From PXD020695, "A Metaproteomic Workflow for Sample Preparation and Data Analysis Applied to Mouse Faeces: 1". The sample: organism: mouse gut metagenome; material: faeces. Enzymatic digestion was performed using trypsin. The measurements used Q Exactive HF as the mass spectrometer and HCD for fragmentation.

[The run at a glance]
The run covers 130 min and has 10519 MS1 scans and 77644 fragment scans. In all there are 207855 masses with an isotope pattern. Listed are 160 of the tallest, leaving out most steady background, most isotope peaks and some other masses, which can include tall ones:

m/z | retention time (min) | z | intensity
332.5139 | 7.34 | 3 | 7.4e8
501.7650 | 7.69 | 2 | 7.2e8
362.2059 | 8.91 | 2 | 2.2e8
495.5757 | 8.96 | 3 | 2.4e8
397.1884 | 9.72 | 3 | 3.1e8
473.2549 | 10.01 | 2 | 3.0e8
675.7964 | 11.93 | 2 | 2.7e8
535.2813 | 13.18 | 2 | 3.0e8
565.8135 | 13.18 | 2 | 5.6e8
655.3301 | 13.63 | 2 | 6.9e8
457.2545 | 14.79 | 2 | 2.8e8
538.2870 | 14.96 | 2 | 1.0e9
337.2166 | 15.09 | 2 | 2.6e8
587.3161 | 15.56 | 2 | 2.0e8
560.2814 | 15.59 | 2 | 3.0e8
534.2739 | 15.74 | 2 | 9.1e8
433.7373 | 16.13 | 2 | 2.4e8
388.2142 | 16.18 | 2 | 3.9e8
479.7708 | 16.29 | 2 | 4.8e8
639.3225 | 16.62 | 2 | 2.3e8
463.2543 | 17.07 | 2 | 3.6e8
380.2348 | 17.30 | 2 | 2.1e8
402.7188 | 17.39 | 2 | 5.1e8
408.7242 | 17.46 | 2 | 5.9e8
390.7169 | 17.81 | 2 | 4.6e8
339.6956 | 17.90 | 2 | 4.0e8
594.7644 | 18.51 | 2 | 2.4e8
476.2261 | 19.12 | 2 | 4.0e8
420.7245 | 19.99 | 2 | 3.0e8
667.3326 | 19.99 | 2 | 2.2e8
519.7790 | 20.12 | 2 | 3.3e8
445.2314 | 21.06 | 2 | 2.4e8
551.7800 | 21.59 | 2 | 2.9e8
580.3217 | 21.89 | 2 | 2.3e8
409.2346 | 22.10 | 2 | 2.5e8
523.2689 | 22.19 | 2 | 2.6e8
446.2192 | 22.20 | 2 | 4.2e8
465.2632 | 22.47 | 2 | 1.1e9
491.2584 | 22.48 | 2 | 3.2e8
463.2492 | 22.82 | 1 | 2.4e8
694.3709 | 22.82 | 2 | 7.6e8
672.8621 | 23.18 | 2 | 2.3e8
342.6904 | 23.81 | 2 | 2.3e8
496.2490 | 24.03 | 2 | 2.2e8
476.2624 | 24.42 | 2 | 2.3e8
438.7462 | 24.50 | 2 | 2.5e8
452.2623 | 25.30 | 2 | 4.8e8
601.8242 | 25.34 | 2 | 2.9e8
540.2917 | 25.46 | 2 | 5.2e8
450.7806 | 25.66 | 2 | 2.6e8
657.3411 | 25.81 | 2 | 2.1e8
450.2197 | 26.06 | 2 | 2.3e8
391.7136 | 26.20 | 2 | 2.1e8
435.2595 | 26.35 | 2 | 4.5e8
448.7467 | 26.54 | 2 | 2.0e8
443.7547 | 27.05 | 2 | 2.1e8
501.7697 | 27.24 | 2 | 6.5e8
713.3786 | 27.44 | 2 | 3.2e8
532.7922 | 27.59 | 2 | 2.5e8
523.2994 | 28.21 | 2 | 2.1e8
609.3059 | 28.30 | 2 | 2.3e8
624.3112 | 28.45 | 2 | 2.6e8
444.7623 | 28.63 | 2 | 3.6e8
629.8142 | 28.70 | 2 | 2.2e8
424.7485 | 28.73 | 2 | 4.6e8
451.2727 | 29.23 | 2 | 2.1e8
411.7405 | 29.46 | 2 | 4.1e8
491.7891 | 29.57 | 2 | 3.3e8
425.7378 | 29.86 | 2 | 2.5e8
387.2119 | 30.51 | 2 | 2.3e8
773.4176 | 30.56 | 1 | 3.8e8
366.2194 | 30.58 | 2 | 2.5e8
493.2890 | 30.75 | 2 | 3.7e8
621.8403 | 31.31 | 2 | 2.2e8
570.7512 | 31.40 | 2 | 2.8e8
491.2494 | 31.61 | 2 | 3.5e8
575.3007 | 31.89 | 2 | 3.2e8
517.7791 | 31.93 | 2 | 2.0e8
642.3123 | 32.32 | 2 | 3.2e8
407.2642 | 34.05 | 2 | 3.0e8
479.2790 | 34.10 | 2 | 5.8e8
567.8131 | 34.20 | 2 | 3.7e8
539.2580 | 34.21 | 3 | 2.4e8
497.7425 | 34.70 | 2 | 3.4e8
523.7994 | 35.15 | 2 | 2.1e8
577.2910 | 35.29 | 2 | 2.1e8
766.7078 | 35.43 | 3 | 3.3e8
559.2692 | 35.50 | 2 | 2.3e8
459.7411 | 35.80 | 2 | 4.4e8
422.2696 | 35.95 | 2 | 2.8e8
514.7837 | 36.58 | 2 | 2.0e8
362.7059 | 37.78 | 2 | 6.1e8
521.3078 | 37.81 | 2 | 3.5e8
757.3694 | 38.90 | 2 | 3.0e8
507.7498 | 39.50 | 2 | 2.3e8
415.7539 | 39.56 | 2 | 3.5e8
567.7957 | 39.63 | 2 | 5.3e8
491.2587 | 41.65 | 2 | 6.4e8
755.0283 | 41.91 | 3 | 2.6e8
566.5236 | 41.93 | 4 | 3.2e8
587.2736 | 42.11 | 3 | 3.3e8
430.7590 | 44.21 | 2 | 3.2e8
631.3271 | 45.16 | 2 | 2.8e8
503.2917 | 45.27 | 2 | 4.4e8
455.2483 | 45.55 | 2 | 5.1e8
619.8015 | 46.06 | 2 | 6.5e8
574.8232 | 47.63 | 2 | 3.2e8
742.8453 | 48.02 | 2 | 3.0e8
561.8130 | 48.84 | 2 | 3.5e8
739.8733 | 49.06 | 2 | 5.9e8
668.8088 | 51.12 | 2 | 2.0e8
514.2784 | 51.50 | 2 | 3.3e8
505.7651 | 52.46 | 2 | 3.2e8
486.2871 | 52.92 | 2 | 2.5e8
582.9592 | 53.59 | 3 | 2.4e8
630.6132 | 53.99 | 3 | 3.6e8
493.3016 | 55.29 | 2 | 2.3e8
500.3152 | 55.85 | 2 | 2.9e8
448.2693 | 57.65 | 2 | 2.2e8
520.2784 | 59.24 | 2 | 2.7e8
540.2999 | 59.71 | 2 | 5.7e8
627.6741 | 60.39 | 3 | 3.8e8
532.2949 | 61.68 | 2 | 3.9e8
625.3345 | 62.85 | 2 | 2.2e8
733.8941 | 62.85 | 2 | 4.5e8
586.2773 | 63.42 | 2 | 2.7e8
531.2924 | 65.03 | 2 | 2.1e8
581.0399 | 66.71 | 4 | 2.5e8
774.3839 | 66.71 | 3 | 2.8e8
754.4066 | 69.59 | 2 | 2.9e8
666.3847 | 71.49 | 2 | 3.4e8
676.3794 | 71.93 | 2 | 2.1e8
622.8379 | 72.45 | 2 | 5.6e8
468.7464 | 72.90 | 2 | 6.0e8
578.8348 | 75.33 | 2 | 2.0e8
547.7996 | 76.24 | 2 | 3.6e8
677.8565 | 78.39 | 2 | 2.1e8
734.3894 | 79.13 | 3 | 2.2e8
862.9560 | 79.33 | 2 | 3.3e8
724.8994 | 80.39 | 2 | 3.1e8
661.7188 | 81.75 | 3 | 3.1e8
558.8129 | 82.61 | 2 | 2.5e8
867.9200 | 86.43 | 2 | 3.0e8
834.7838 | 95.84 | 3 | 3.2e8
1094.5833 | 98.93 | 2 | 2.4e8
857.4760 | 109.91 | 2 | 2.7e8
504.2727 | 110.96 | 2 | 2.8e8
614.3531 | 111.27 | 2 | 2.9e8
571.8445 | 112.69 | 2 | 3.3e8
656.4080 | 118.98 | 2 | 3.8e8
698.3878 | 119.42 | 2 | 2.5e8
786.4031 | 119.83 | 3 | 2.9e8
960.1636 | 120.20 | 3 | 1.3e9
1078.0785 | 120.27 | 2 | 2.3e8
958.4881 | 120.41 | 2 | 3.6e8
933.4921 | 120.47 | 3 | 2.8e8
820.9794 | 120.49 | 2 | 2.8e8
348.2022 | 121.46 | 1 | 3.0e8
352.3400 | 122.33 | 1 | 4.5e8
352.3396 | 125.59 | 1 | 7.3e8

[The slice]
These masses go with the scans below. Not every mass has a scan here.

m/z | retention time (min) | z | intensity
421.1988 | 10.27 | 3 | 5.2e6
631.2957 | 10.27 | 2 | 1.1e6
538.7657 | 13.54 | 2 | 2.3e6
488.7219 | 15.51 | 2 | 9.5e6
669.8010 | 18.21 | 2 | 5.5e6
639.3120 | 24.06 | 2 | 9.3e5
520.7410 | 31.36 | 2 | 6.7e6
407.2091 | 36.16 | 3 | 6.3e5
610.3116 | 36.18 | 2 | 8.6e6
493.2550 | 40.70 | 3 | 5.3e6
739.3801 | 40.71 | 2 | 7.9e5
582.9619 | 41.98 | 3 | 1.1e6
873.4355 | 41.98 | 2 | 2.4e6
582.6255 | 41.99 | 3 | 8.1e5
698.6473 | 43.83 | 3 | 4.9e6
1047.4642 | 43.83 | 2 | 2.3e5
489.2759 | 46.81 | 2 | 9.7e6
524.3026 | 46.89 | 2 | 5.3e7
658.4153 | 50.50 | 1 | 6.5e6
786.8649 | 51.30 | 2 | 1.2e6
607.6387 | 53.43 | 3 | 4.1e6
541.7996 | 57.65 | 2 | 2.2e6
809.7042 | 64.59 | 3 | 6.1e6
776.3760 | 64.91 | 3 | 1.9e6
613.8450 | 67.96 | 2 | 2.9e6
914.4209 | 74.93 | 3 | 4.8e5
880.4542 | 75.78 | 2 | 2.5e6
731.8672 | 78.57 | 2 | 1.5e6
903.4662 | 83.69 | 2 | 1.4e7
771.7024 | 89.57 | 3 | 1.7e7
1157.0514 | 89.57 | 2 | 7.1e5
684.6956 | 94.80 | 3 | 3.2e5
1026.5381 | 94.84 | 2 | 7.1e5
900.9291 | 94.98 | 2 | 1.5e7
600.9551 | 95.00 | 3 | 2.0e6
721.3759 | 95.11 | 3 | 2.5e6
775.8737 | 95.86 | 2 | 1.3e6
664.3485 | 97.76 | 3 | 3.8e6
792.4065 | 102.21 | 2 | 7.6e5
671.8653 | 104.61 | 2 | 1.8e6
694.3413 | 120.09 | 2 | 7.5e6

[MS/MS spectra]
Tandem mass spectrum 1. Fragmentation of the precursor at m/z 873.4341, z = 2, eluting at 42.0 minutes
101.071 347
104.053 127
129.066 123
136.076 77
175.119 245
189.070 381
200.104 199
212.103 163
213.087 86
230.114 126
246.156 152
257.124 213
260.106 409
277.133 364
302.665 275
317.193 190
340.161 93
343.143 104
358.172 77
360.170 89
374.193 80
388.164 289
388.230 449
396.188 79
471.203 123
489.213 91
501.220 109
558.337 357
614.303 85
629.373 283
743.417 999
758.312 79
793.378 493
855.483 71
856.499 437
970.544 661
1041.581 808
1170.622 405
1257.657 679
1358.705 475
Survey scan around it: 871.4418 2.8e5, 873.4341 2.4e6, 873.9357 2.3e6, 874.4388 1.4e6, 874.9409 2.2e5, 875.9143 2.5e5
Best candidate: MGAQTSEANINAGIAAAR, probability 0.99
Interpreted peaks:
m/z 101.071: immonium Q
m/z 104.053: immonium M
m/z 129.066: int GA
m/z 175.119: y1
m/z 189.070: b2
m/z 200.104: int AQ
m/z 212.103: int QT-H2O
m/z 230.114: int QT
m/z 246.156: y2
m/z 257.124: int GAQ
m/z 260.106: b3
m/z 317.193: y3
m/z 358.172: int GAQT
m/z 360.170: a4
m/z 388.164: b4
m/z 388.230: y4
m/z 471.203: b5-H2O
m/z 489.213: b5
m/z 558.337: y6
m/z 629.373: y7
m/z 743.417: y8
m/z 758.312: b8-H2O
m/z 856.499: y9
m/z 970.544: y10
m/z 1041.581: y11
m/z 1170.622: y12
m/z 1257.657: y13
m/z 1358.705: y14

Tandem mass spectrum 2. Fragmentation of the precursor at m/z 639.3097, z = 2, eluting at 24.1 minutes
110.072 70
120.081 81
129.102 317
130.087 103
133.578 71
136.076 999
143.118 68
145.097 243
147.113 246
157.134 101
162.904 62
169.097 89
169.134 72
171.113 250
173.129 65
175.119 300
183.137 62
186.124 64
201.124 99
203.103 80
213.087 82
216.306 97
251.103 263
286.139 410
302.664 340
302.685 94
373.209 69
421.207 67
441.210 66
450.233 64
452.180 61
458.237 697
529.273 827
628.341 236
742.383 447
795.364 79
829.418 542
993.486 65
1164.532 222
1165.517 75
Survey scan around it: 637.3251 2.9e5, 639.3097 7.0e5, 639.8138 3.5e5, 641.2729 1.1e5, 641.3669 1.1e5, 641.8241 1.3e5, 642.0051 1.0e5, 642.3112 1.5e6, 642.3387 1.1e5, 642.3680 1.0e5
Best candidate: IGDYSNVAPGER, probability 0.99
Interpreted peaks:
m/z 136.076: immonium Y
m/z 143.118: a2
m/z 169.097: int AP
m/z 171.113: b2
m/z 175.119: y1
m/z 251.103: int YS
m/z 286.139: b3
m/z 441.210: y4-NH3
m/z 458.237: y4
m/z 529.273: y5
m/z 628.341: y6
m/z 742.383: y7
m/z 829.418: y8
m/z 1164.532: y11

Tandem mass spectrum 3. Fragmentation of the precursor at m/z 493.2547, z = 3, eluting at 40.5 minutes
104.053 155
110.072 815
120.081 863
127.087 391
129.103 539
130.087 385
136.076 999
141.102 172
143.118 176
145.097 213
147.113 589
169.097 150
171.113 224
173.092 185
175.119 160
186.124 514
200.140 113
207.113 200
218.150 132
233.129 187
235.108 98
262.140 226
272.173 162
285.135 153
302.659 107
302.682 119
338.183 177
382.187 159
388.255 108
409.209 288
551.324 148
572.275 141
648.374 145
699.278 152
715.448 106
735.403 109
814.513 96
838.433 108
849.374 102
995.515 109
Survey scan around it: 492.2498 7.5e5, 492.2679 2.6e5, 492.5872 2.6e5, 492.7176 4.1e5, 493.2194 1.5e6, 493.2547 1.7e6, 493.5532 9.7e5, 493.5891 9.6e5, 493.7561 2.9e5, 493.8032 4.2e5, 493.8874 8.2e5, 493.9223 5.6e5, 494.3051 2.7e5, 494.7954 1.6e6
Best candidate: TPFHPYSPYAVAK, probability 0.99
Interpreted peaks:
m/z 110.072: immonium H
m/z 120.081: immonium F
m/z 129.103: y1-H2O
m/z 130.087: y1-NH3
m/z 136.076: immonium Y
m/z 147.113: y1
m/z 171.113: a2
m/z 200.140: y2-H2O
m/z 207.113: int YA-CO
m/z 218.150: y2
m/z 235.108: int YA
m/z 285.135: int FH
m/z 382.187: int PFH
m/z 388.255: y4
m/z 551.324: y5
m/z 572.275: b10-H2O^2+
m/z 648.374: y6
m/z 735.403: y7
m/z 995.515: y9

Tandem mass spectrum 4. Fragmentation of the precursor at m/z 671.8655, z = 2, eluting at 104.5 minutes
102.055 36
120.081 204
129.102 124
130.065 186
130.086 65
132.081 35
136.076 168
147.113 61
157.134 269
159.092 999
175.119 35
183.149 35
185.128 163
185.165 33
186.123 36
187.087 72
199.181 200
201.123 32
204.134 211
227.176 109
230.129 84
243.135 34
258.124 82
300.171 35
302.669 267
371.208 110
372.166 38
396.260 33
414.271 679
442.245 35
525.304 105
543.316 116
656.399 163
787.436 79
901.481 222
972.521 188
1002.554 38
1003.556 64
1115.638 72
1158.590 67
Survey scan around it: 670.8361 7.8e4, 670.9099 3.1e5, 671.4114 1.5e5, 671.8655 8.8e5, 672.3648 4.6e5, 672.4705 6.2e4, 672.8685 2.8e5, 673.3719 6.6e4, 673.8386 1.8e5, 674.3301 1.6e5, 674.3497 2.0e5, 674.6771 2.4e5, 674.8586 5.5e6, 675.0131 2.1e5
Best candidate: ALWANMLEPLGK, probability 0.99
Interpreted peaks:
m/z 102.055: immonium E
m/z 129.102: y1-H2O
m/z 130.086: y1-NH3
m/z 147.113: y1
m/z 157.134: a2
m/z 159.092: immonium W
m/z 185.128: b2
m/z 186.123: y2-H2O
m/z 204.134: y2
m/z 230.129: int WA-CO
m/z 243.135: int LE
m/z 258.124: int WA
m/z 300.171: int LW
m/z 371.208: b3
m/z 372.166: int WAN
m/z 396.260: y4-H2O
m/z 414.271: y4
m/z 442.245: b4
m/z 525.304: y5-H2O
m/z 543.316: y5
m/z 656.399: y6
m/z 787.436: y7
m/z 901.481: y8
m/z 972.521: y9
m/z 1158.590: y10

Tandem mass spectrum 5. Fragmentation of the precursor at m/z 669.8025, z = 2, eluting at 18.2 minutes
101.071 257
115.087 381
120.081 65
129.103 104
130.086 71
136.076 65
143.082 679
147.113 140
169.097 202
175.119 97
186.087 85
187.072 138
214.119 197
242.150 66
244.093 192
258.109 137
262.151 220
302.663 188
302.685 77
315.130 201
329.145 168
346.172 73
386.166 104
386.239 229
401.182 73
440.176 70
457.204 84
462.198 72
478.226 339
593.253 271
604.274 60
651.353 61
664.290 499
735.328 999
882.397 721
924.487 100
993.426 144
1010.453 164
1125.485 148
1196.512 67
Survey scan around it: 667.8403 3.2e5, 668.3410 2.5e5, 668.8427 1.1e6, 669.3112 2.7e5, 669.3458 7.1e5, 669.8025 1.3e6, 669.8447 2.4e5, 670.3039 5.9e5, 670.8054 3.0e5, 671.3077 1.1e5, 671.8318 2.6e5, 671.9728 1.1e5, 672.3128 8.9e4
Best candidate: AAADQFAADSESR, probability 0.99
Interpreted peaks:
m/z 101.071: immonium Q
m/z 115.087: a2
m/z 120.081: immonium F
m/z 143.082: b2
m/z 175.119: y1
m/z 187.072: int AD
m/z 214.119: b3
m/z 244.093: int DQ
m/z 258.109: int AAD
m/z 262.151: y2
m/z 315.130: int ADQ
m/z 329.145: b4
m/z 386.166: int AADQ
m/z 440.176: b5-NH3
m/z 457.204: b5
m/z 462.198: int ADQF
m/z 478.226: y4
m/z 593.253: y5
m/z 604.274: b6
m/z 664.290: y6
m/z 735.328: y7
m/z 882.397: y8
m/z 993.426: y9-NH3
m/z 1010.453: y9
m/z 1125.485: y10
m/z 1196.512: y11

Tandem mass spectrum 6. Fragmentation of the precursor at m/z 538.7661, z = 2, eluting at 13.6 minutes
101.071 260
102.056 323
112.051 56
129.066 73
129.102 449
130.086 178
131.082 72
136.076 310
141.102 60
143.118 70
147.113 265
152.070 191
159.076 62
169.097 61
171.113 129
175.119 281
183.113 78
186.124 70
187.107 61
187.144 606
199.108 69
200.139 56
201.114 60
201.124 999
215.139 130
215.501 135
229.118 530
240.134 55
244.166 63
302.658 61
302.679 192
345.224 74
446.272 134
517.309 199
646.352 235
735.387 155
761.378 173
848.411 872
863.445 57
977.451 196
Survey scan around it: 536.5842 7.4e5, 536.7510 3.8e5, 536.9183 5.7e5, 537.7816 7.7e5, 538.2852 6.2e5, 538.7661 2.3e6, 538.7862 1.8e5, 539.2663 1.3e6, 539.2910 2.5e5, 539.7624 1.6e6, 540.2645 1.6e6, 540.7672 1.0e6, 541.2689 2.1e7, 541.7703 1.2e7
Best candidate: VESDEATGLR, probability 0.99
Interpreted peaks:
m/z 102.056: immonium E
m/z 131.082: int TG-CO
m/z 143.118: int GL-CO
m/z 159.076: int TG
m/z 171.113: int GL
m/z 175.119: y1
m/z 201.124: a2
m/z 229.118: b2
m/z 345.224: y3
m/z 446.272: y4
m/z 517.309: y5
m/z 646.352: y6
m/z 761.378: y7
m/z 848.411: y8
m/z 977.451: y9

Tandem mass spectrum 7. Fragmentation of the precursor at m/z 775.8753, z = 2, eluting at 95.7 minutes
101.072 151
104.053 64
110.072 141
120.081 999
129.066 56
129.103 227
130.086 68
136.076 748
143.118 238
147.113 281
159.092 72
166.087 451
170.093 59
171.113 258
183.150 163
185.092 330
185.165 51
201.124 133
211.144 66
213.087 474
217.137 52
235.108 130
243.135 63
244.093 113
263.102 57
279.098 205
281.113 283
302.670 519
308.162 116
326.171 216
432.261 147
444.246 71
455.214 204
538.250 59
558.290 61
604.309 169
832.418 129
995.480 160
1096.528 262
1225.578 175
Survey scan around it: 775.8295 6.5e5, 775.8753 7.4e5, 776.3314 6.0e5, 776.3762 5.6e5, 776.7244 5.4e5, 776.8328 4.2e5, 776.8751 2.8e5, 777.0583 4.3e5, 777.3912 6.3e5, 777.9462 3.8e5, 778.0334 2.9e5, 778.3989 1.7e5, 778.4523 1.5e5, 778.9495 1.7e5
Best candidate: DPIETYIDGDWVK, probability 0.99
Interpreted peaks:
m/z 129.103: y1-H2O
m/z 130.086: y1-NH3
m/z 136.076: immonium Y
m/z 147.113: y1
m/z 159.092: immonium W
m/z 183.150: int PI-CO
m/z 185.092: a2
m/z 211.144: int PI
m/z 213.087: b2
m/z 243.135: int IE
m/z 308.162: b3-H2O
m/z 326.171: b3
m/z 432.261: y3
m/z 455.214: b4
m/z 538.250: b5-H2O
m/z 604.309: y5
m/z 995.480: y8
m/z 1096.528: y9
m/z 1225.578: y10

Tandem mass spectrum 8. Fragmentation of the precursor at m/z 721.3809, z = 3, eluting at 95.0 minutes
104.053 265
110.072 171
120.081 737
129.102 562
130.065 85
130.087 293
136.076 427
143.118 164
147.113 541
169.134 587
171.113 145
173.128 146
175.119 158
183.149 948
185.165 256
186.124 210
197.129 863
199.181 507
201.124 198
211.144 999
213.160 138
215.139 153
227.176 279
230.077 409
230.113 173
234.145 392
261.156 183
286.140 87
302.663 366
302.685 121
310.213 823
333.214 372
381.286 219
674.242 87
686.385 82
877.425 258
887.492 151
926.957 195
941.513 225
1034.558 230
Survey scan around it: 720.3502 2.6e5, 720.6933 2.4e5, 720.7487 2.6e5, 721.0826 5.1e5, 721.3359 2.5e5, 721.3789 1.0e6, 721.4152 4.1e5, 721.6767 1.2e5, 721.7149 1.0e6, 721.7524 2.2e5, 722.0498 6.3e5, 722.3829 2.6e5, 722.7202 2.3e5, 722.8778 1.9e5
Best candidate: VPLVADMSSDIFSRPVDVSK, probability 0.90
Interpreted peaks:
m/z 104.053: immonium M
m/z 120.081: immonium F
m/z 129.102: y1-H2O
m/z 130.087: y1-NH3
m/z 143.118: int VA-CO
m/z 147.113: y1
m/z 169.134: a2
m/z 171.113: int VA
m/z 183.149: int PL-CO
m/z 185.165: int LV-CO
m/z 197.129: b2
m/z 211.144: int PL
m/z 213.160: int LV
m/z 234.145: y2
m/z 286.140: int VAD
m/z 310.213: b3
m/z 333.214: y3
m/z 877.425: y16^2+
m/z 887.492: y8
m/z 926.957: y17^2+
m/z 1034.558: y9

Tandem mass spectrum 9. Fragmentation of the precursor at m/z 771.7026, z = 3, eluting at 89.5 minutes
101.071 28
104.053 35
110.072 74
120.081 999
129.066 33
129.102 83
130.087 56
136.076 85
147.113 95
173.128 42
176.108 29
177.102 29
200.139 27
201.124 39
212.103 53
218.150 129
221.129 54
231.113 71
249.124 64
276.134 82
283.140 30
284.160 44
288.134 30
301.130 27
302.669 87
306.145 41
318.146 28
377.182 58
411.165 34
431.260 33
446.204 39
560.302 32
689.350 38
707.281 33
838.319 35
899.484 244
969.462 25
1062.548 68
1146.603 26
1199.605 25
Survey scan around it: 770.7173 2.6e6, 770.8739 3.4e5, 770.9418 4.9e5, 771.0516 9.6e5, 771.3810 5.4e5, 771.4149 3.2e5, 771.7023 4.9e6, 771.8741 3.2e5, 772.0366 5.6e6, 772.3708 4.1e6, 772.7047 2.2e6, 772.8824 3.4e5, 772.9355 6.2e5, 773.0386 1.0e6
Best candidate: unassigned

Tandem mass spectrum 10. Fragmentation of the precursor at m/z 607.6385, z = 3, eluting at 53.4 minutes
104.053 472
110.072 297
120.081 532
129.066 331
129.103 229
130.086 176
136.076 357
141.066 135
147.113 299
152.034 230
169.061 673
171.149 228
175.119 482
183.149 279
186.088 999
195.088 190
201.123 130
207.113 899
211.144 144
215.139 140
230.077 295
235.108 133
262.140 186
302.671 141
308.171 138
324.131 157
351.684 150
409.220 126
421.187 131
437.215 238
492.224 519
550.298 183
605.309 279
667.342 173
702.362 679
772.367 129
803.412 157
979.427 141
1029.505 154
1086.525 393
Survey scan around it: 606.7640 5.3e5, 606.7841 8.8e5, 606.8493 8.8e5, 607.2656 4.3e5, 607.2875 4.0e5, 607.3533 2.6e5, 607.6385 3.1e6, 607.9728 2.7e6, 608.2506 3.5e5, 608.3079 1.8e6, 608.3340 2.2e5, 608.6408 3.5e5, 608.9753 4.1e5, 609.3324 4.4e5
Best candidate: GQLEGHLGPETPLAMDR, probability 0.99
Interpreted peaks:
m/z 104.053: immonium M
m/z 110.072: immonium H
m/z 169.061: b2-NH3
m/z 175.119: y1
m/z 183.149: int PL-CO
m/z 186.088: b2
m/z 195.088: int GH
m/z 211.144: int PL
m/z 308.171: int GHL
m/z 324.131: int EGH
m/z 351.684: y6^2+
m/z 421.187: y3
m/z 437.215: int LEGH
m/z 492.224: y4
m/z 605.309: y5
m/z 702.362: y6
m/z 803.412: y7
m/z 1029.505: y9
m/z 1086.525: y10

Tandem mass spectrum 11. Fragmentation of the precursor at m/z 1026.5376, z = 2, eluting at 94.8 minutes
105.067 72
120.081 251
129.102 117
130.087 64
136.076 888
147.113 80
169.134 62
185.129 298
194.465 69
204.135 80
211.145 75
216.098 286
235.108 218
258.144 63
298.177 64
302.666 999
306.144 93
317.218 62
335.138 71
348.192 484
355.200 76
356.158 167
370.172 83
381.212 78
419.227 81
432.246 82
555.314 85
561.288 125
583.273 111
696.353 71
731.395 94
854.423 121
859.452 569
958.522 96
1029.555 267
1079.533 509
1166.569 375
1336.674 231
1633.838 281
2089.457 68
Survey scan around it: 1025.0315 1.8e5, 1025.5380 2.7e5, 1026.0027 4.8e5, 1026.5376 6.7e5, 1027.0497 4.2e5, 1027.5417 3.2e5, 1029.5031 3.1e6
Best candidate: LAYAPSIGLSPQGTISSFDK, probability 0.99
Interpreted peaks:
m/z 120.081: immonium F
m/z 129.102: y1-H2O
m/z 130.087: y1-NH3
m/z 136.076: immonium Y
m/z 147.113: y1
m/z 185.129: b2
m/z 235.108: int AY
m/z 258.144: int SIG
m/z 298.177: int PSI
m/z 306.144: int AYA
m/z 348.192: b3
m/z 355.200: int PSIG
m/z 370.172: int SPQG
m/z 419.227: b4
m/z 555.314: int PSIGLS
m/z 583.273: y5
m/z 696.353: y6
m/z 854.423: y8
m/z 1079.533: y10
m/z 1166.569: y11
m/z 1336.674: y13
m/z 1633.838: y16
Further peaks fit a co-eluting peptide: TQSAFSDDGLAVGAGLEDLGK [z=2] - y2 204.135, y3 317.218, y4 432.246, y5 561.288, y7 731.395, y9 859.452, y10 958.522, y11 1029.555

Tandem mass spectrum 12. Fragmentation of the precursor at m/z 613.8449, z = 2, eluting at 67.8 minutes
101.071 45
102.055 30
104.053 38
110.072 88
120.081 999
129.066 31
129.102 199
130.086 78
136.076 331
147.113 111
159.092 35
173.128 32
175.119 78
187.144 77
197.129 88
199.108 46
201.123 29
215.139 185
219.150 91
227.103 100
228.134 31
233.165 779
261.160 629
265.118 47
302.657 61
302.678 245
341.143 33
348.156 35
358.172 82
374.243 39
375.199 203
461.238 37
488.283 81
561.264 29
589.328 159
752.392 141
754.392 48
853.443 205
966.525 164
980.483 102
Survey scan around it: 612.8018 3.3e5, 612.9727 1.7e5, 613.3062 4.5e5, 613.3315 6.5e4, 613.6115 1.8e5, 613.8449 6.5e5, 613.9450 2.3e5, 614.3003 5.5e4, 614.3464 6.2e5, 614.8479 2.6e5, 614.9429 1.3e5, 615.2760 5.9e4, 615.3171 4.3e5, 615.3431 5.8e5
Best candidate: LFLTYTINNK, probability 0.99
Interpreted peaks:
m/z 120.081: immonium F
m/z 129.102: y1-H2O
m/z 130.086: y1-NH3
m/z 136.076: immonium Y
m/z 147.113: y1
m/z 187.144: int LT-CO
m/z 197.129: int LT-H2O
m/z 215.139: int LT
m/z 228.134: int IN
m/z 233.165: a2
m/z 261.160: b2
m/z 265.118: int TY
m/z 358.172: y3-NH3
m/z 374.243: b3
m/z 375.199: y3
m/z 488.283: y4
m/z 589.328: y5
m/z 752.392: y6
m/z 853.443: y7
m/z 966.525: b8

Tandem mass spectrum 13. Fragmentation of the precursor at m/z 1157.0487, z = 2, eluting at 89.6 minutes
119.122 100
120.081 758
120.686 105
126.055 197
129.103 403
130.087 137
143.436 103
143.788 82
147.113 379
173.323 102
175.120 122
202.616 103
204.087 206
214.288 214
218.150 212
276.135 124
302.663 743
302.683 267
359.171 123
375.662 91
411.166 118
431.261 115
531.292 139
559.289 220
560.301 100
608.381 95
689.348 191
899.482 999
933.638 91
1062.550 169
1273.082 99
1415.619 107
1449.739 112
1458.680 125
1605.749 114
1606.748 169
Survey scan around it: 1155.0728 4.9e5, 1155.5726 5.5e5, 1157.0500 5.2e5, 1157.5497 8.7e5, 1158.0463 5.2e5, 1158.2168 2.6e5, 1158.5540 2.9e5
Best candidate: no reliable match

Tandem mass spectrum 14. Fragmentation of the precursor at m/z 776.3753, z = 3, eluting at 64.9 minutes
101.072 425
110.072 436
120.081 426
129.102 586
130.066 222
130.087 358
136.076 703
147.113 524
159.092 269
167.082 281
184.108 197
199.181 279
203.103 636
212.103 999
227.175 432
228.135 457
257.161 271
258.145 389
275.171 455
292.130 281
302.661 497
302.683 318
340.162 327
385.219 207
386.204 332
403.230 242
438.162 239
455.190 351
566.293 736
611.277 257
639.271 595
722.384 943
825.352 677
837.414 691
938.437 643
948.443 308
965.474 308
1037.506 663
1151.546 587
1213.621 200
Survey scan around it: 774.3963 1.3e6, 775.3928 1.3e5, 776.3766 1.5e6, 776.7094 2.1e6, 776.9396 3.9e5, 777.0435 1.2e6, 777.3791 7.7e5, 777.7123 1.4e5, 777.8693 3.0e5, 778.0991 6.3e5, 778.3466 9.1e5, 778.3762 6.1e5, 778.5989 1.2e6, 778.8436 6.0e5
Best candidate: DGTEIHWVVNPNQDGVYQQK, probability 0.99
Interpreted peaks:
m/z 101.072: immonium Q
m/z 110.072: immonium H
m/z 129.102: y1-H2O
m/z 130.087: y1-NH3
m/z 136.076: immonium Y
m/z 147.113: y1
m/z 159.092: immonium W
m/z 184.108: int NP-CO
m/z 212.103: int NP
m/z 257.161: y2-H2O
m/z 258.145: y2-NH3
m/z 275.171: y2
m/z 292.130: int YQ
m/z 340.162: int PNQ
m/z 385.219: y3-H2O
m/z 386.204: y3-NH3
m/z 403.230: y3
m/z 455.190: int PNQD
m/z 566.293: y4
m/z 611.277: int PNQDGV
m/z 722.384: y6
m/z 837.414: y7
m/z 938.437: b8
m/z 948.443: y8-NH3
m/z 965.474: y8
m/z 1037.506: b9
m/z 1151.546: b10

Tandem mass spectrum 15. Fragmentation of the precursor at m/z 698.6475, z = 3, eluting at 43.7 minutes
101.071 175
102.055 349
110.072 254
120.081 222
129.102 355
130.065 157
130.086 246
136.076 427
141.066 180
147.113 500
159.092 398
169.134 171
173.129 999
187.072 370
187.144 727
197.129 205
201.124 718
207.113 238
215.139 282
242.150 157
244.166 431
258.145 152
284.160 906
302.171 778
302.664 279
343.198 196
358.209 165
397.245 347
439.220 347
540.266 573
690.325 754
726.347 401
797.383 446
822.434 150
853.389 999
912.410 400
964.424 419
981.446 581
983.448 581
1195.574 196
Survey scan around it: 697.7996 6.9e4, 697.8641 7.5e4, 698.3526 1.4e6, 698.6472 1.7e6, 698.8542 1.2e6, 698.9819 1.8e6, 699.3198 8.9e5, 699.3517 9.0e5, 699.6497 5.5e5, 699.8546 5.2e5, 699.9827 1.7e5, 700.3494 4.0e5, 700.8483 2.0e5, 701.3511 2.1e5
Best candidate: VPSHFNENGEADAWTYEK, probability 0.99
Interpreted peaks:
m/z 102.055: immonium E
m/z 110.072: immonium H
m/z 120.081: immonium F
m/z 129.102: y1-H2O
m/z 130.086: y1-NH3
m/z 136.076: immonium Y
m/z 147.113: y1
m/z 159.092: immonium W
m/z 169.134: a2
m/z 187.072: int GE
m/z 197.129: b2
m/z 258.145: y2-H2O
m/z 284.160: b3
m/z 439.220: y3
m/z 540.266: y4
m/z 726.347: y5
m/z 797.383: y6
m/z 912.410: y7
m/z 964.424: b9-H2O
m/z 983.448: y8

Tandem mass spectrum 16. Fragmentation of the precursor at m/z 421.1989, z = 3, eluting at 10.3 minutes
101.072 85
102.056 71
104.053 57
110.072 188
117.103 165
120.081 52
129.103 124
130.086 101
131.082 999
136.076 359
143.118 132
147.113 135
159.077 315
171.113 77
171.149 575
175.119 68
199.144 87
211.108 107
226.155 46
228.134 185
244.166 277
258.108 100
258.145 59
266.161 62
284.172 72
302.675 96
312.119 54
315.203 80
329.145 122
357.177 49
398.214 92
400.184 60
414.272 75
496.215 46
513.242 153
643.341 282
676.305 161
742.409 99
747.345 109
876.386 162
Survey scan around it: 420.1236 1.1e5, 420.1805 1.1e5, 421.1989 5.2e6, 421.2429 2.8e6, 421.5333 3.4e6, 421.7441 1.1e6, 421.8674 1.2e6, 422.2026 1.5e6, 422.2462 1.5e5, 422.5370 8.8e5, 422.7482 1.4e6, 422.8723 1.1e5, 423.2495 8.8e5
Best candidate: SAVQEAYDNHK, probability 0.99
Interpreted peaks:
m/z 101.072: immonium Q
m/z 102.056: immonium E
m/z 110.072: immonium H
m/z 129.103: y1-H2O
m/z 130.086: y1-NH3
m/z 131.082: a2
m/z 136.076: immonium Y
m/z 143.118: int AV-CO
m/z 147.113: y1
m/z 159.077: b2
m/z 171.113: int AV
m/z 228.134: int VQ
m/z 258.108: int QE
m/z 258.145: b3
m/z 266.161: y2-H2O
m/z 284.172: y2
m/z 329.145: int QEA
m/z 357.177: int VQE
m/z 398.214: y3
m/z 496.215: y4-NH3
m/z 513.242: y4
m/z 676.305: y5
m/z 747.345: y6
m/z 876.386: y7

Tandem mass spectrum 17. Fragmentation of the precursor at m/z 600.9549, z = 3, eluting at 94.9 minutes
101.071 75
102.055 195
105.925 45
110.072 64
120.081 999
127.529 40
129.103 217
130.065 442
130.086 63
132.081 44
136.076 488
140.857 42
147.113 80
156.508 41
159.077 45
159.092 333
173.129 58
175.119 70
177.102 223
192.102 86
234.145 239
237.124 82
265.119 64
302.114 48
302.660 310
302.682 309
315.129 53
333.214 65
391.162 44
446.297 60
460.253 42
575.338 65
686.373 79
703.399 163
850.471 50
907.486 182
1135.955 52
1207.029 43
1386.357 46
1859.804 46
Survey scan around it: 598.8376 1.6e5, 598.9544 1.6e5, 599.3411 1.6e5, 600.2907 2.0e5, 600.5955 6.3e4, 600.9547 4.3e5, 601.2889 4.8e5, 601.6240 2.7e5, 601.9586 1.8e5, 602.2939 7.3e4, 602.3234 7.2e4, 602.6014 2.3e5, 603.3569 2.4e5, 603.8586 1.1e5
Best candidate: YTAQDWEGFQELVSK, probability 0.99
Interpreted peaks:
m/z 101.071: immonium Q
m/z 102.055: immonium E
m/z 120.081: immonium F
m/z 129.103: y1-H2O
m/z 130.086: y1-NH3
m/z 136.076: immonium Y
m/z 147.113: y1
m/z 159.092: immonium W
m/z 234.145: y2
m/z 237.124: a2
m/z 265.119: b2
m/z 302.114: int DW
m/z 315.129: int AQD
m/z 333.214: y3
m/z 446.297: y4
m/z 575.338: y5
m/z 686.373: y6-NH3
m/z 703.399: y6
m/z 850.471: y7
m/z 907.486: y8

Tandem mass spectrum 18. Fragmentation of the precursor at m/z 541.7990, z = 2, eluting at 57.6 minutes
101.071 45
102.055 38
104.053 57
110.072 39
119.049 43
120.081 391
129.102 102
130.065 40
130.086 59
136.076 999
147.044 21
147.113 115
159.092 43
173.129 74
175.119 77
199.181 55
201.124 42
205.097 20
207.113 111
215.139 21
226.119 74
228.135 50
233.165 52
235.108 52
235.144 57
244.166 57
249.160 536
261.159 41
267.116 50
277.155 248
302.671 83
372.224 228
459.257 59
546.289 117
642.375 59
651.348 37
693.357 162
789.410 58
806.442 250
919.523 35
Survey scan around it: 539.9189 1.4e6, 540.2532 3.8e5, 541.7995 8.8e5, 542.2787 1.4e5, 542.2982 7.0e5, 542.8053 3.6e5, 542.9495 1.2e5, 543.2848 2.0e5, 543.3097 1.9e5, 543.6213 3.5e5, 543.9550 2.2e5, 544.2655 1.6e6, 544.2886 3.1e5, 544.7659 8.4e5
Best candidate: YLLFSSPQK, probability 0.98
Interpreted peaks:
m/z 101.071: immonium Q
m/z 120.081: immonium F
m/z 129.102: y1-H2O
m/z 130.086: y1-NH3
m/z 136.076: immonium Y
m/z 147.113: y1
m/z 207.113: int FS-CO
m/z 226.119: int PQ
m/z 233.165: int LF-CO
m/z 235.108: int FS
m/z 249.160: a2
m/z 261.159: int LF
m/z 277.155: b2
m/z 372.224: y3
m/z 459.257: y4
m/z 546.289: y5
m/z 693.357: y6
m/z 789.410: y7-NH3
m/z 806.442: y7
m/z 919.523: y8

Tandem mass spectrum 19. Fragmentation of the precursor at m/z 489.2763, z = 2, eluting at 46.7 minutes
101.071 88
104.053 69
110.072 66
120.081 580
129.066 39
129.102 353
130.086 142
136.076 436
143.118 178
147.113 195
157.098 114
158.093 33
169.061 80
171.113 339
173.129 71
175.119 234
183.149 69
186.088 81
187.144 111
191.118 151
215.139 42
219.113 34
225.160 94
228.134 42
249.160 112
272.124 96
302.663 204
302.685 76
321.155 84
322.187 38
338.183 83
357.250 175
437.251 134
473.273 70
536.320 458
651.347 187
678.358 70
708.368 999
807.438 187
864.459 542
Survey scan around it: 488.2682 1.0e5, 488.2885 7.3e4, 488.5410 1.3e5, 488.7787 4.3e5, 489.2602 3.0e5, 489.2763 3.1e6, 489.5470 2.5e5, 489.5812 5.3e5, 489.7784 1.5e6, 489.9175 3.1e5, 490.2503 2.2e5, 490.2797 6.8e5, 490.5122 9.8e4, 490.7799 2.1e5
Best candidate: LGVGDVVYR, probability 0.99
Interpreted peaks:
m/z 129.102: int GV-CO
m/z 136.076: immonium Y
m/z 143.118: a2
m/z 157.098: int GV
m/z 158.093: y1-NH3
m/z 171.113: b2
m/z 175.119: y1
m/z 272.124: int VGD
m/z 321.155: y2-NH3
m/z 338.183: y2
m/z 437.251: y3
m/z 536.320: y4
m/z 651.347: y5
m/z 708.368: y6
m/z 807.438: y7
m/z 864.459: y8

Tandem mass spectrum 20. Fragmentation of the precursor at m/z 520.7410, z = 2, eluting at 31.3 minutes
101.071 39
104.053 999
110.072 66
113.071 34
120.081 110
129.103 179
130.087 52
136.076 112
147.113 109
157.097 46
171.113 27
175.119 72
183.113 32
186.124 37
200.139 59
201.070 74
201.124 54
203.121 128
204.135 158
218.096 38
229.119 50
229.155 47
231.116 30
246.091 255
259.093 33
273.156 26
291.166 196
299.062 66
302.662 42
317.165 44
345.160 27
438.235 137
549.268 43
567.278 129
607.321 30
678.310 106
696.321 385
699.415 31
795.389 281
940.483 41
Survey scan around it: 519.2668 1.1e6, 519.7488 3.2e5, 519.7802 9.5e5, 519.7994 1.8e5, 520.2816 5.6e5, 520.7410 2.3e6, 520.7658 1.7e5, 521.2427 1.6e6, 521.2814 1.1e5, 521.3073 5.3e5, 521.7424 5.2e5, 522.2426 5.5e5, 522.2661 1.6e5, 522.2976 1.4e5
Best candidate: GGMVEEFSGK, probability 0.99
Interpreted peaks:
m/z 104.053: immonium M
m/z 120.081: immonium F
m/z 129.103: y1-H2O
m/z 130.087: y1-NH3
m/z 147.113: y1
m/z 186.124: y2-H2O
m/z 201.124: int VE-CO
m/z 203.121: int MV-CO
m/z 204.135: y2
m/z 218.096: a3
m/z 229.119: int VE
m/z 231.116: int MV
m/z 246.091: b3
m/z 259.093: int EE
m/z 273.156: y3-H2O
m/z 291.166: y3
m/z 317.165: a4
m/z 345.160: b4
m/z 438.235: y4
m/z 549.268: y5-H2O
m/z 567.278: y5
m/z 678.310: y6-H2O
m/z 696.321: y6
m/z 795.389: y7

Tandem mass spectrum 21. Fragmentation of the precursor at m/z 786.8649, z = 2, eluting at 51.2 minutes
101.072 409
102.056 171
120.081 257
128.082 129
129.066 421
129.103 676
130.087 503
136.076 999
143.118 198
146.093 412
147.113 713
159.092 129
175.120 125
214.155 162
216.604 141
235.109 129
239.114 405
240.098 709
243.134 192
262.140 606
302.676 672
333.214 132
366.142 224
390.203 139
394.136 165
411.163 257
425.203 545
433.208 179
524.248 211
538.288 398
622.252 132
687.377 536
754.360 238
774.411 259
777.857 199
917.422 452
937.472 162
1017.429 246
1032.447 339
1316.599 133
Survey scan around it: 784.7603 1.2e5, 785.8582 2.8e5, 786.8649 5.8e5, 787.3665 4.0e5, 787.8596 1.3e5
Best candidate: QQGNLDYTDLYDK, probability 0.99
Interpreted peaks:
m/z 101.072: a1
m/z 129.103: y1-H2O
m/z 130.087: y1-NH3
m/z 136.076: immonium Y
m/z 147.113: y1
m/z 239.114: b2-H2O
m/z 240.098: b2-NH3
m/z 262.140: y2
m/z 411.163: b4-NH3
m/z 425.203: y3
m/z 524.248: b5-NH3
m/z 538.288: y4
m/z 754.360: y6
m/z 777.857: p-H2O^2+
m/z 917.422: y7
m/z 1017.429: b9-H2O
m/z 1032.447: y8
m/z 1316.599: y11

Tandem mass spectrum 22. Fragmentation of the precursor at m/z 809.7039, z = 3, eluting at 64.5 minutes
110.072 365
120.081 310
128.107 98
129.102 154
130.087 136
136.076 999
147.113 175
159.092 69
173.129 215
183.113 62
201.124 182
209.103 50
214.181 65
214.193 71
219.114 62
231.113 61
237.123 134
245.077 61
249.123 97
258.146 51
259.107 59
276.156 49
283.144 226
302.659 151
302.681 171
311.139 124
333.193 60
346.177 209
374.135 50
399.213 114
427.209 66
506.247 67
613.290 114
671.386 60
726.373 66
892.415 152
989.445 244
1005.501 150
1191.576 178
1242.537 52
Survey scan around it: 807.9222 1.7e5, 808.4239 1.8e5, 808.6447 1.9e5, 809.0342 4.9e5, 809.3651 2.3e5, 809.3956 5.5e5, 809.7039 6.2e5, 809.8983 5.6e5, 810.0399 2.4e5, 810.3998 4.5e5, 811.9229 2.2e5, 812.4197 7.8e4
Best candidate: VTYFAGPDGYIHDPDGVDTEEK at M+2, probability 0.90
Interpreted peaks:
m/z 110.072: immonium H
m/z 120.081: immonium F
m/z 129.102: y1-H2O
m/z 130.087: y1-NH3
m/z 136.076: immonium Y
m/z 147.113: y1
m/z 173.129: a2
m/z 183.113: b2-H2O
m/z 201.124: b2
m/z 219.114: int FA
m/z 258.146: y2-H2O
m/z 276.156: y2
m/z 311.139: y5^2+
m/z 346.177: b3-H2O
m/z 506.247: y4
m/z 989.445: y9

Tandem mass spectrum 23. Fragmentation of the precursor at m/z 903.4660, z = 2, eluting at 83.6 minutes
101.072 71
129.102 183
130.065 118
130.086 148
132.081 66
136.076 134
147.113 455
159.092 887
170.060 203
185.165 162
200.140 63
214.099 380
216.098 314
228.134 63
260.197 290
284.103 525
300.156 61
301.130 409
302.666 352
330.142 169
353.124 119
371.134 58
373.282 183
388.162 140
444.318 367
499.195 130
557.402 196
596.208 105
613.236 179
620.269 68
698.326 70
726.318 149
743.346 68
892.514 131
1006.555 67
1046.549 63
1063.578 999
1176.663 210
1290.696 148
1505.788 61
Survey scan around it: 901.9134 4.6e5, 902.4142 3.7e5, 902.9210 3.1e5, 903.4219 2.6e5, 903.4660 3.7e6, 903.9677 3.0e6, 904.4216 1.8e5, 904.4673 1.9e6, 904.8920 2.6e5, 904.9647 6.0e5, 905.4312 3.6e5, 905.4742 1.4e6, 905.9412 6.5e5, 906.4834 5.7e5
Best candidate: no reliable match

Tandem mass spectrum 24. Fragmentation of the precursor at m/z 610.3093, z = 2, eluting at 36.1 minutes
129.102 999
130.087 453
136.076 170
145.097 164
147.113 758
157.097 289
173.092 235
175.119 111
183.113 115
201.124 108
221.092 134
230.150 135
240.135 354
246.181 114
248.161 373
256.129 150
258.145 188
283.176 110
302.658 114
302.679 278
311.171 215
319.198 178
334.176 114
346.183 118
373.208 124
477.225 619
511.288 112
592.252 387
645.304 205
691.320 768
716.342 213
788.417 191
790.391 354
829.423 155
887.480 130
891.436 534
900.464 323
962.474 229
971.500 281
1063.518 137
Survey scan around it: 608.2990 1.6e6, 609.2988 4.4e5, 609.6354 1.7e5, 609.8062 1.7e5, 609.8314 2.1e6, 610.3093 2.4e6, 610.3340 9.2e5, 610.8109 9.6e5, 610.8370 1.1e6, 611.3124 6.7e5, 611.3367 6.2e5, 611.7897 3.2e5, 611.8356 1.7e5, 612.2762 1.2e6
Best candidate: GVTATVVDMGNR, probability 0.99
Interpreted peaks:
m/z 129.102: a2
m/z 145.097: int TA-CO
m/z 157.097: b2
m/z 173.092: int TA
m/z 175.119: y1
m/z 183.113: int VT-H2O
m/z 201.124: int VT
m/z 230.150: a3
m/z 240.135: b3-H2O
m/z 258.145: b3
m/z 311.171: b4-H2O
m/z 346.183: y3
m/z 373.208: int VTAT
m/z 477.225: y4
m/z 511.288: b6-H2O
m/z 592.252: y5
m/z 691.320: y6
m/z 790.391: y7
m/z 891.436: y8
m/z 962.474: y9
m/z 1063.518: y10

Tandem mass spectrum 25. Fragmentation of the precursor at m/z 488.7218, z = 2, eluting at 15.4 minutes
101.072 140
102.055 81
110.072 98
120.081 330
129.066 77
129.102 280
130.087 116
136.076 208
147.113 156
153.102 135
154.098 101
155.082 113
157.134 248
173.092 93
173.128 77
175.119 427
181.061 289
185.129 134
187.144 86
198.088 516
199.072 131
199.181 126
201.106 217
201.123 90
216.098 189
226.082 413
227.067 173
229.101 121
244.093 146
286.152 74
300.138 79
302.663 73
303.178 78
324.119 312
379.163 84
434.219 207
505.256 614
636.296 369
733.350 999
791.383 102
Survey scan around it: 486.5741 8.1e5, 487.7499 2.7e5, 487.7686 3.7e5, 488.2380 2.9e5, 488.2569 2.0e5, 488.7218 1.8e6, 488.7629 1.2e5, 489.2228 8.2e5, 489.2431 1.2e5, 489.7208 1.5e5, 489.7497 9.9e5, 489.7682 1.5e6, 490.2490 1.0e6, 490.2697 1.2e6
Best candidate: QDPMAMQR, probability 0.99
Interpreted peaks:
m/z 101.072: a1
m/z 175.119: y1
m/z 201.106: int PM-CO
m/z 216.098: a2
m/z 226.082: b2-H2O
m/z 227.067: b2-NH3
m/z 229.101: int PM
m/z 244.093: b2
m/z 286.152: y2-NH3
m/z 300.138: int PMA
m/z 303.178: y2
m/z 324.119: b3-NH3
m/z 434.219: y3
m/z 505.256: y4
m/z 636.296: y5
m/z 733.350: y6

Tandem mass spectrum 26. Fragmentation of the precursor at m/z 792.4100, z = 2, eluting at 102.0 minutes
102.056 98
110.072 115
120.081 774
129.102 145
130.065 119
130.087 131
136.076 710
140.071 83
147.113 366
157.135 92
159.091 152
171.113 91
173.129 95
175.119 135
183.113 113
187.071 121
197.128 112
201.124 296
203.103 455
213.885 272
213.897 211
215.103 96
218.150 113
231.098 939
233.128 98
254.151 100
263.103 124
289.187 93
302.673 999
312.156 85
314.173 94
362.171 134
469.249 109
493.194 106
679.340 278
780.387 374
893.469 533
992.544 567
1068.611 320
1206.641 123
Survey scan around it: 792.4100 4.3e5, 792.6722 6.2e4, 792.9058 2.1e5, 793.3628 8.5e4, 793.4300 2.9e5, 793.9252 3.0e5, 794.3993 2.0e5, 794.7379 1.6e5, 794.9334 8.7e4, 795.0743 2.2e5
Best candidate: TEFDVVLASFDAAAK, probability 0.90
Interpreted peaks:
m/z 102.056: immonium E
m/z 120.081: immonium F
m/z 129.102: y1-H2O
m/z 130.087: y1-NH3
m/z 147.113: y1
m/z 187.071: int DA
m/z 201.124: y2-NH3
m/z 203.103: a2
m/z 215.103: int DV
m/z 218.150: y2
m/z 231.098: b2
m/z 263.103: int FD
m/z 289.187: y3
m/z 314.173: int DVV
m/z 362.171: int FDV
m/z 493.194: b4
m/z 780.387: y8
m/z 893.469: y9
m/z 992.544: y10
m/z 1206.641: y12

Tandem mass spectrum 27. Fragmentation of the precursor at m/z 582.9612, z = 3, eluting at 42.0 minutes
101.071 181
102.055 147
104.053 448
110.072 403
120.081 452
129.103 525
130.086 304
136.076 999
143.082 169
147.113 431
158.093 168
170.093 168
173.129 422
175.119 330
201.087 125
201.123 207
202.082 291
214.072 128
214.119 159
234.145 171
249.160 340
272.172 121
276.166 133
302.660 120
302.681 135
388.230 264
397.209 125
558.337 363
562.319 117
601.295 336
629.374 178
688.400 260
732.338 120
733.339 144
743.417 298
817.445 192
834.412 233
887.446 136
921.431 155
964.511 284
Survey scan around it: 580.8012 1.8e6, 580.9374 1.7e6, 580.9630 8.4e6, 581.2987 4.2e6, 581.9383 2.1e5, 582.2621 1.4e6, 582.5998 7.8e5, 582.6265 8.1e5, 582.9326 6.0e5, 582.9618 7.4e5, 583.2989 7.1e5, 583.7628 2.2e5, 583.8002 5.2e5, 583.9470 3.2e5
Best candidate: MGAQTSEANINAGIAAAR at M+1, probability 0.90
Interpreted peaks:
m/z 101.071: immonium Q
m/z 102.055: immonium E
m/z 104.053: immonium M
m/z 158.093: y1-NH3
m/z 175.119: y1
m/z 388.230: y4
m/z 558.337: y6
m/z 629.374: y7
m/z 743.417: y8

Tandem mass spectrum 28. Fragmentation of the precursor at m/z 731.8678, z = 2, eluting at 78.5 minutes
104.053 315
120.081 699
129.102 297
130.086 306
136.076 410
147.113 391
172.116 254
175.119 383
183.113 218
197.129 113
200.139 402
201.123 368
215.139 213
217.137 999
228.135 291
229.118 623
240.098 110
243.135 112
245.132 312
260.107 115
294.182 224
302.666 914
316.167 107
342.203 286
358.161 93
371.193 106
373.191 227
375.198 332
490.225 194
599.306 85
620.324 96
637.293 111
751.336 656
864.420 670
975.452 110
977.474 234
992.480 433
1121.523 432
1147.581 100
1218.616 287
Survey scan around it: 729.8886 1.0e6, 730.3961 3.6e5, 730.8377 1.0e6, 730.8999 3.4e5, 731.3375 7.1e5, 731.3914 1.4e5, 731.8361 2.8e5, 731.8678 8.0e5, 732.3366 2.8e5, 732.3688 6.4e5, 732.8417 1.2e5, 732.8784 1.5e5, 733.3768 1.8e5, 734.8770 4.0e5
Best candidate: IDIEQLNFDAER, probability 0.99
Interpreted peaks:
m/z 120.081: immonium F
m/z 175.119: y1
m/z 200.139: int LN-CO
m/z 201.123: a2
m/z 215.139: int IE-CO
m/z 228.135: int LN
m/z 229.118: b2
m/z 243.135: int IE
m/z 342.203: b3
m/z 358.161: int DIE
m/z 371.193: int IEQ
m/z 375.198: y3
m/z 490.225: y4
m/z 599.306: b5
m/z 637.293: y5
m/z 751.336: y6
m/z 864.420: y7
m/z 975.452: y8-NH3
m/z 992.480: y8
m/z 1121.523: y9

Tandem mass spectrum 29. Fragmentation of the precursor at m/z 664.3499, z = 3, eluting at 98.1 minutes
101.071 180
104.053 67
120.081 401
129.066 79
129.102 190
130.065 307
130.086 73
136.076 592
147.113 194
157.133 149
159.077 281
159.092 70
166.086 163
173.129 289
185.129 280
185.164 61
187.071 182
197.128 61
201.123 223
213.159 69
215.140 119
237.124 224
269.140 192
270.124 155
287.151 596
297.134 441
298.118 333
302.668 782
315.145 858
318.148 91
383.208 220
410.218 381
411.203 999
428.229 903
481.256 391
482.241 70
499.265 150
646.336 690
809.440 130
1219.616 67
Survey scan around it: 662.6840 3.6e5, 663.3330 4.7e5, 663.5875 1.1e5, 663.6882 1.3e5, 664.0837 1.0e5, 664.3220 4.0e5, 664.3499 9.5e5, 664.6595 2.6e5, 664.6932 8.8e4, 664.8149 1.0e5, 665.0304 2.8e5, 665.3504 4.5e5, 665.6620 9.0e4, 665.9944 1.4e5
Best candidate: not identified

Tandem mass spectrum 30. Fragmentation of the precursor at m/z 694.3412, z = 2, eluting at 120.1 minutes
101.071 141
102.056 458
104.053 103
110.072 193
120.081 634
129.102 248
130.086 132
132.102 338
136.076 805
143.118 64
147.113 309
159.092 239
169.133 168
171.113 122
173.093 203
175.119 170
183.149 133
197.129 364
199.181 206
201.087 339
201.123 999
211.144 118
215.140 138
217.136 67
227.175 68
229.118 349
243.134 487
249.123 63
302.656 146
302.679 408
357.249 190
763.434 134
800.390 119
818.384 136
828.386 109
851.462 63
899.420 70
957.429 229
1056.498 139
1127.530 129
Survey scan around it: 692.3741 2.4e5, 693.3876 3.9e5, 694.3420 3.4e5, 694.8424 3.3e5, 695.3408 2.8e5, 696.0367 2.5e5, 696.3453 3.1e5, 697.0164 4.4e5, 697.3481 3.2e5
Best candidate: no confident match

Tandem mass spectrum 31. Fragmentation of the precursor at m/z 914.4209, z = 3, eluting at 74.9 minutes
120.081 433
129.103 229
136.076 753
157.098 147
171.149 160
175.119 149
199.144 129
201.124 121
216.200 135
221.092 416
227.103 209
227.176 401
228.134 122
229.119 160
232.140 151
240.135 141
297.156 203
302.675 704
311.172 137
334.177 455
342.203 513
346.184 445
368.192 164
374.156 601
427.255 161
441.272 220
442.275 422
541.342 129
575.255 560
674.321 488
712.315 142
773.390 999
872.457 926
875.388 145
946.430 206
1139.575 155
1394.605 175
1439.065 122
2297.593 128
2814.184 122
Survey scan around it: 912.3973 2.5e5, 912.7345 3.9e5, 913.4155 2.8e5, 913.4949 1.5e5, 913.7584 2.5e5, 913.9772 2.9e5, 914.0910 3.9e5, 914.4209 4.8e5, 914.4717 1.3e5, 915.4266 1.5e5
Best candidate: GYIYMTPEEGDENGPGGVVVVNDNGR at M+3, probability 0.45; else GYIYMTPEEGDEN[+0.9840]GPGGVVVVNDNGR at M+2, probability 0.45
A deamidated peptide is hard to tell from a heavier isotope of the unmodified one.
Interpreted peaks, taking the likeliest candidate:
m/z 129.103: int GV-CO
m/z 136.076: immonium Y
m/z 157.098: int GV
m/z 171.149: int VV-CO
m/z 175.119: y1
m/z 199.144: int VV
m/z 221.092: b2
m/z 227.103: int PE
m/z 232.140: y2
m/z 311.172: int PGGV
m/z 334.177: b3
m/z 346.184: y3
m/z 575.255: y5
m/z 674.321: y6
m/z 773.390: y7
m/z 872.457: y8

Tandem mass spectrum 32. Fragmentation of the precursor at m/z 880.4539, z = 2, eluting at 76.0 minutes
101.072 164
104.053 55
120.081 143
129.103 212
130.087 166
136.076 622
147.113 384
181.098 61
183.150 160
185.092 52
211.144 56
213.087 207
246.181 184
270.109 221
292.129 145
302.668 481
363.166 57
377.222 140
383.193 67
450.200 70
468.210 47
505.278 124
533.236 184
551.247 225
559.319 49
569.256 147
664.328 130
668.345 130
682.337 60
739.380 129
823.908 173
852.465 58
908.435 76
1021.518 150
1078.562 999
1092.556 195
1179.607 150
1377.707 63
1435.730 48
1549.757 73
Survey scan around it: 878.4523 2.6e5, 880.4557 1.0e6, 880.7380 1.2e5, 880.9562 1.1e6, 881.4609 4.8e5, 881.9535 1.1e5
Best candidate: no reliable match

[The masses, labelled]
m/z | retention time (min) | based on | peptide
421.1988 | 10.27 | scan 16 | SAVQEAYDNHK
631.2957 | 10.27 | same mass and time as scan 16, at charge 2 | SAVQEAYDNHK
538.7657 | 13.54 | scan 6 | VESDEATGLR
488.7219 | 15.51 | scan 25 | QDPMAMQR
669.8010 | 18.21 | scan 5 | AAADQFAADSESR
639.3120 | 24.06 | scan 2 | IGDYSNVAPGER
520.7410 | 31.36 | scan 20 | GGMVEEFSGK
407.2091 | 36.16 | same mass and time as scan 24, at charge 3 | GVTATVVDMGNR
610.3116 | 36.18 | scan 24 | GVTATVVDMGNR
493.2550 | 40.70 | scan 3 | TPFHPYSPYAVAK
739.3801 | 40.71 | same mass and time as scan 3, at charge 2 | TPFHPYSPYAVAK
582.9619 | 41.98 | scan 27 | MGAQTSEANINAGIAAAR at M+1
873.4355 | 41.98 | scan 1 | MGAQTSEANINAGIAAAR
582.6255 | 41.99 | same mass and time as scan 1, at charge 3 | MGAQTSEANINAGIAAAR
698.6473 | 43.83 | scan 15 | VPSHFNENGEADAWTYEK
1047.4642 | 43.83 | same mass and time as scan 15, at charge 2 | VPSHFNENGEADAWTYEK
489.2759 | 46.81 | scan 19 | LGVGDVVYR
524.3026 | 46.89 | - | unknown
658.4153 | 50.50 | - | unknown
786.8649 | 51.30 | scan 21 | QQGNLDYTDLYDK
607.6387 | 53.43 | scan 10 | GQLEGHLGPETPLAMDR
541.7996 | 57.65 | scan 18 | YLLFSSPQK
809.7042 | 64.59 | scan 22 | VTYFAGPDGYIHDPDGVDTEEK at M+2
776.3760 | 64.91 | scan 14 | DGTEIHWVVNPNQDGVYQQK
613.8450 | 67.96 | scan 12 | LFLTYTINNK
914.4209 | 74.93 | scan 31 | GYIYMTPEEGDENGPGGVVVVNDNGR at M+3 (uncertain)
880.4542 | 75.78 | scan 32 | unknown
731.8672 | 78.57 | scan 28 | IDIEQLNFDAER
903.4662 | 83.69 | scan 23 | unknown
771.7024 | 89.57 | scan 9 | unknown
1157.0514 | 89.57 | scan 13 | unknown
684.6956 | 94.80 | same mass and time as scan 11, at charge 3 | LAYAPSIGLSPQGTISSFDK
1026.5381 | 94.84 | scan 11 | LAYAPSIGLSPQGTISSFDK
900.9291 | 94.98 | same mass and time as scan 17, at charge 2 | YTAQDWEGFQELVSK
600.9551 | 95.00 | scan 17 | YTAQDWEGFQELVSK
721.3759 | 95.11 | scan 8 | VPLVADMSSDIFSRPVDVSK
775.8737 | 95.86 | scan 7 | DPIETYIDGDWVK
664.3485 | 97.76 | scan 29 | unknown
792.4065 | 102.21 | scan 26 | TEFDVVLASFDAAAK
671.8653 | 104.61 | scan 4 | ALWANMLEPLGK
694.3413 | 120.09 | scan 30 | unknown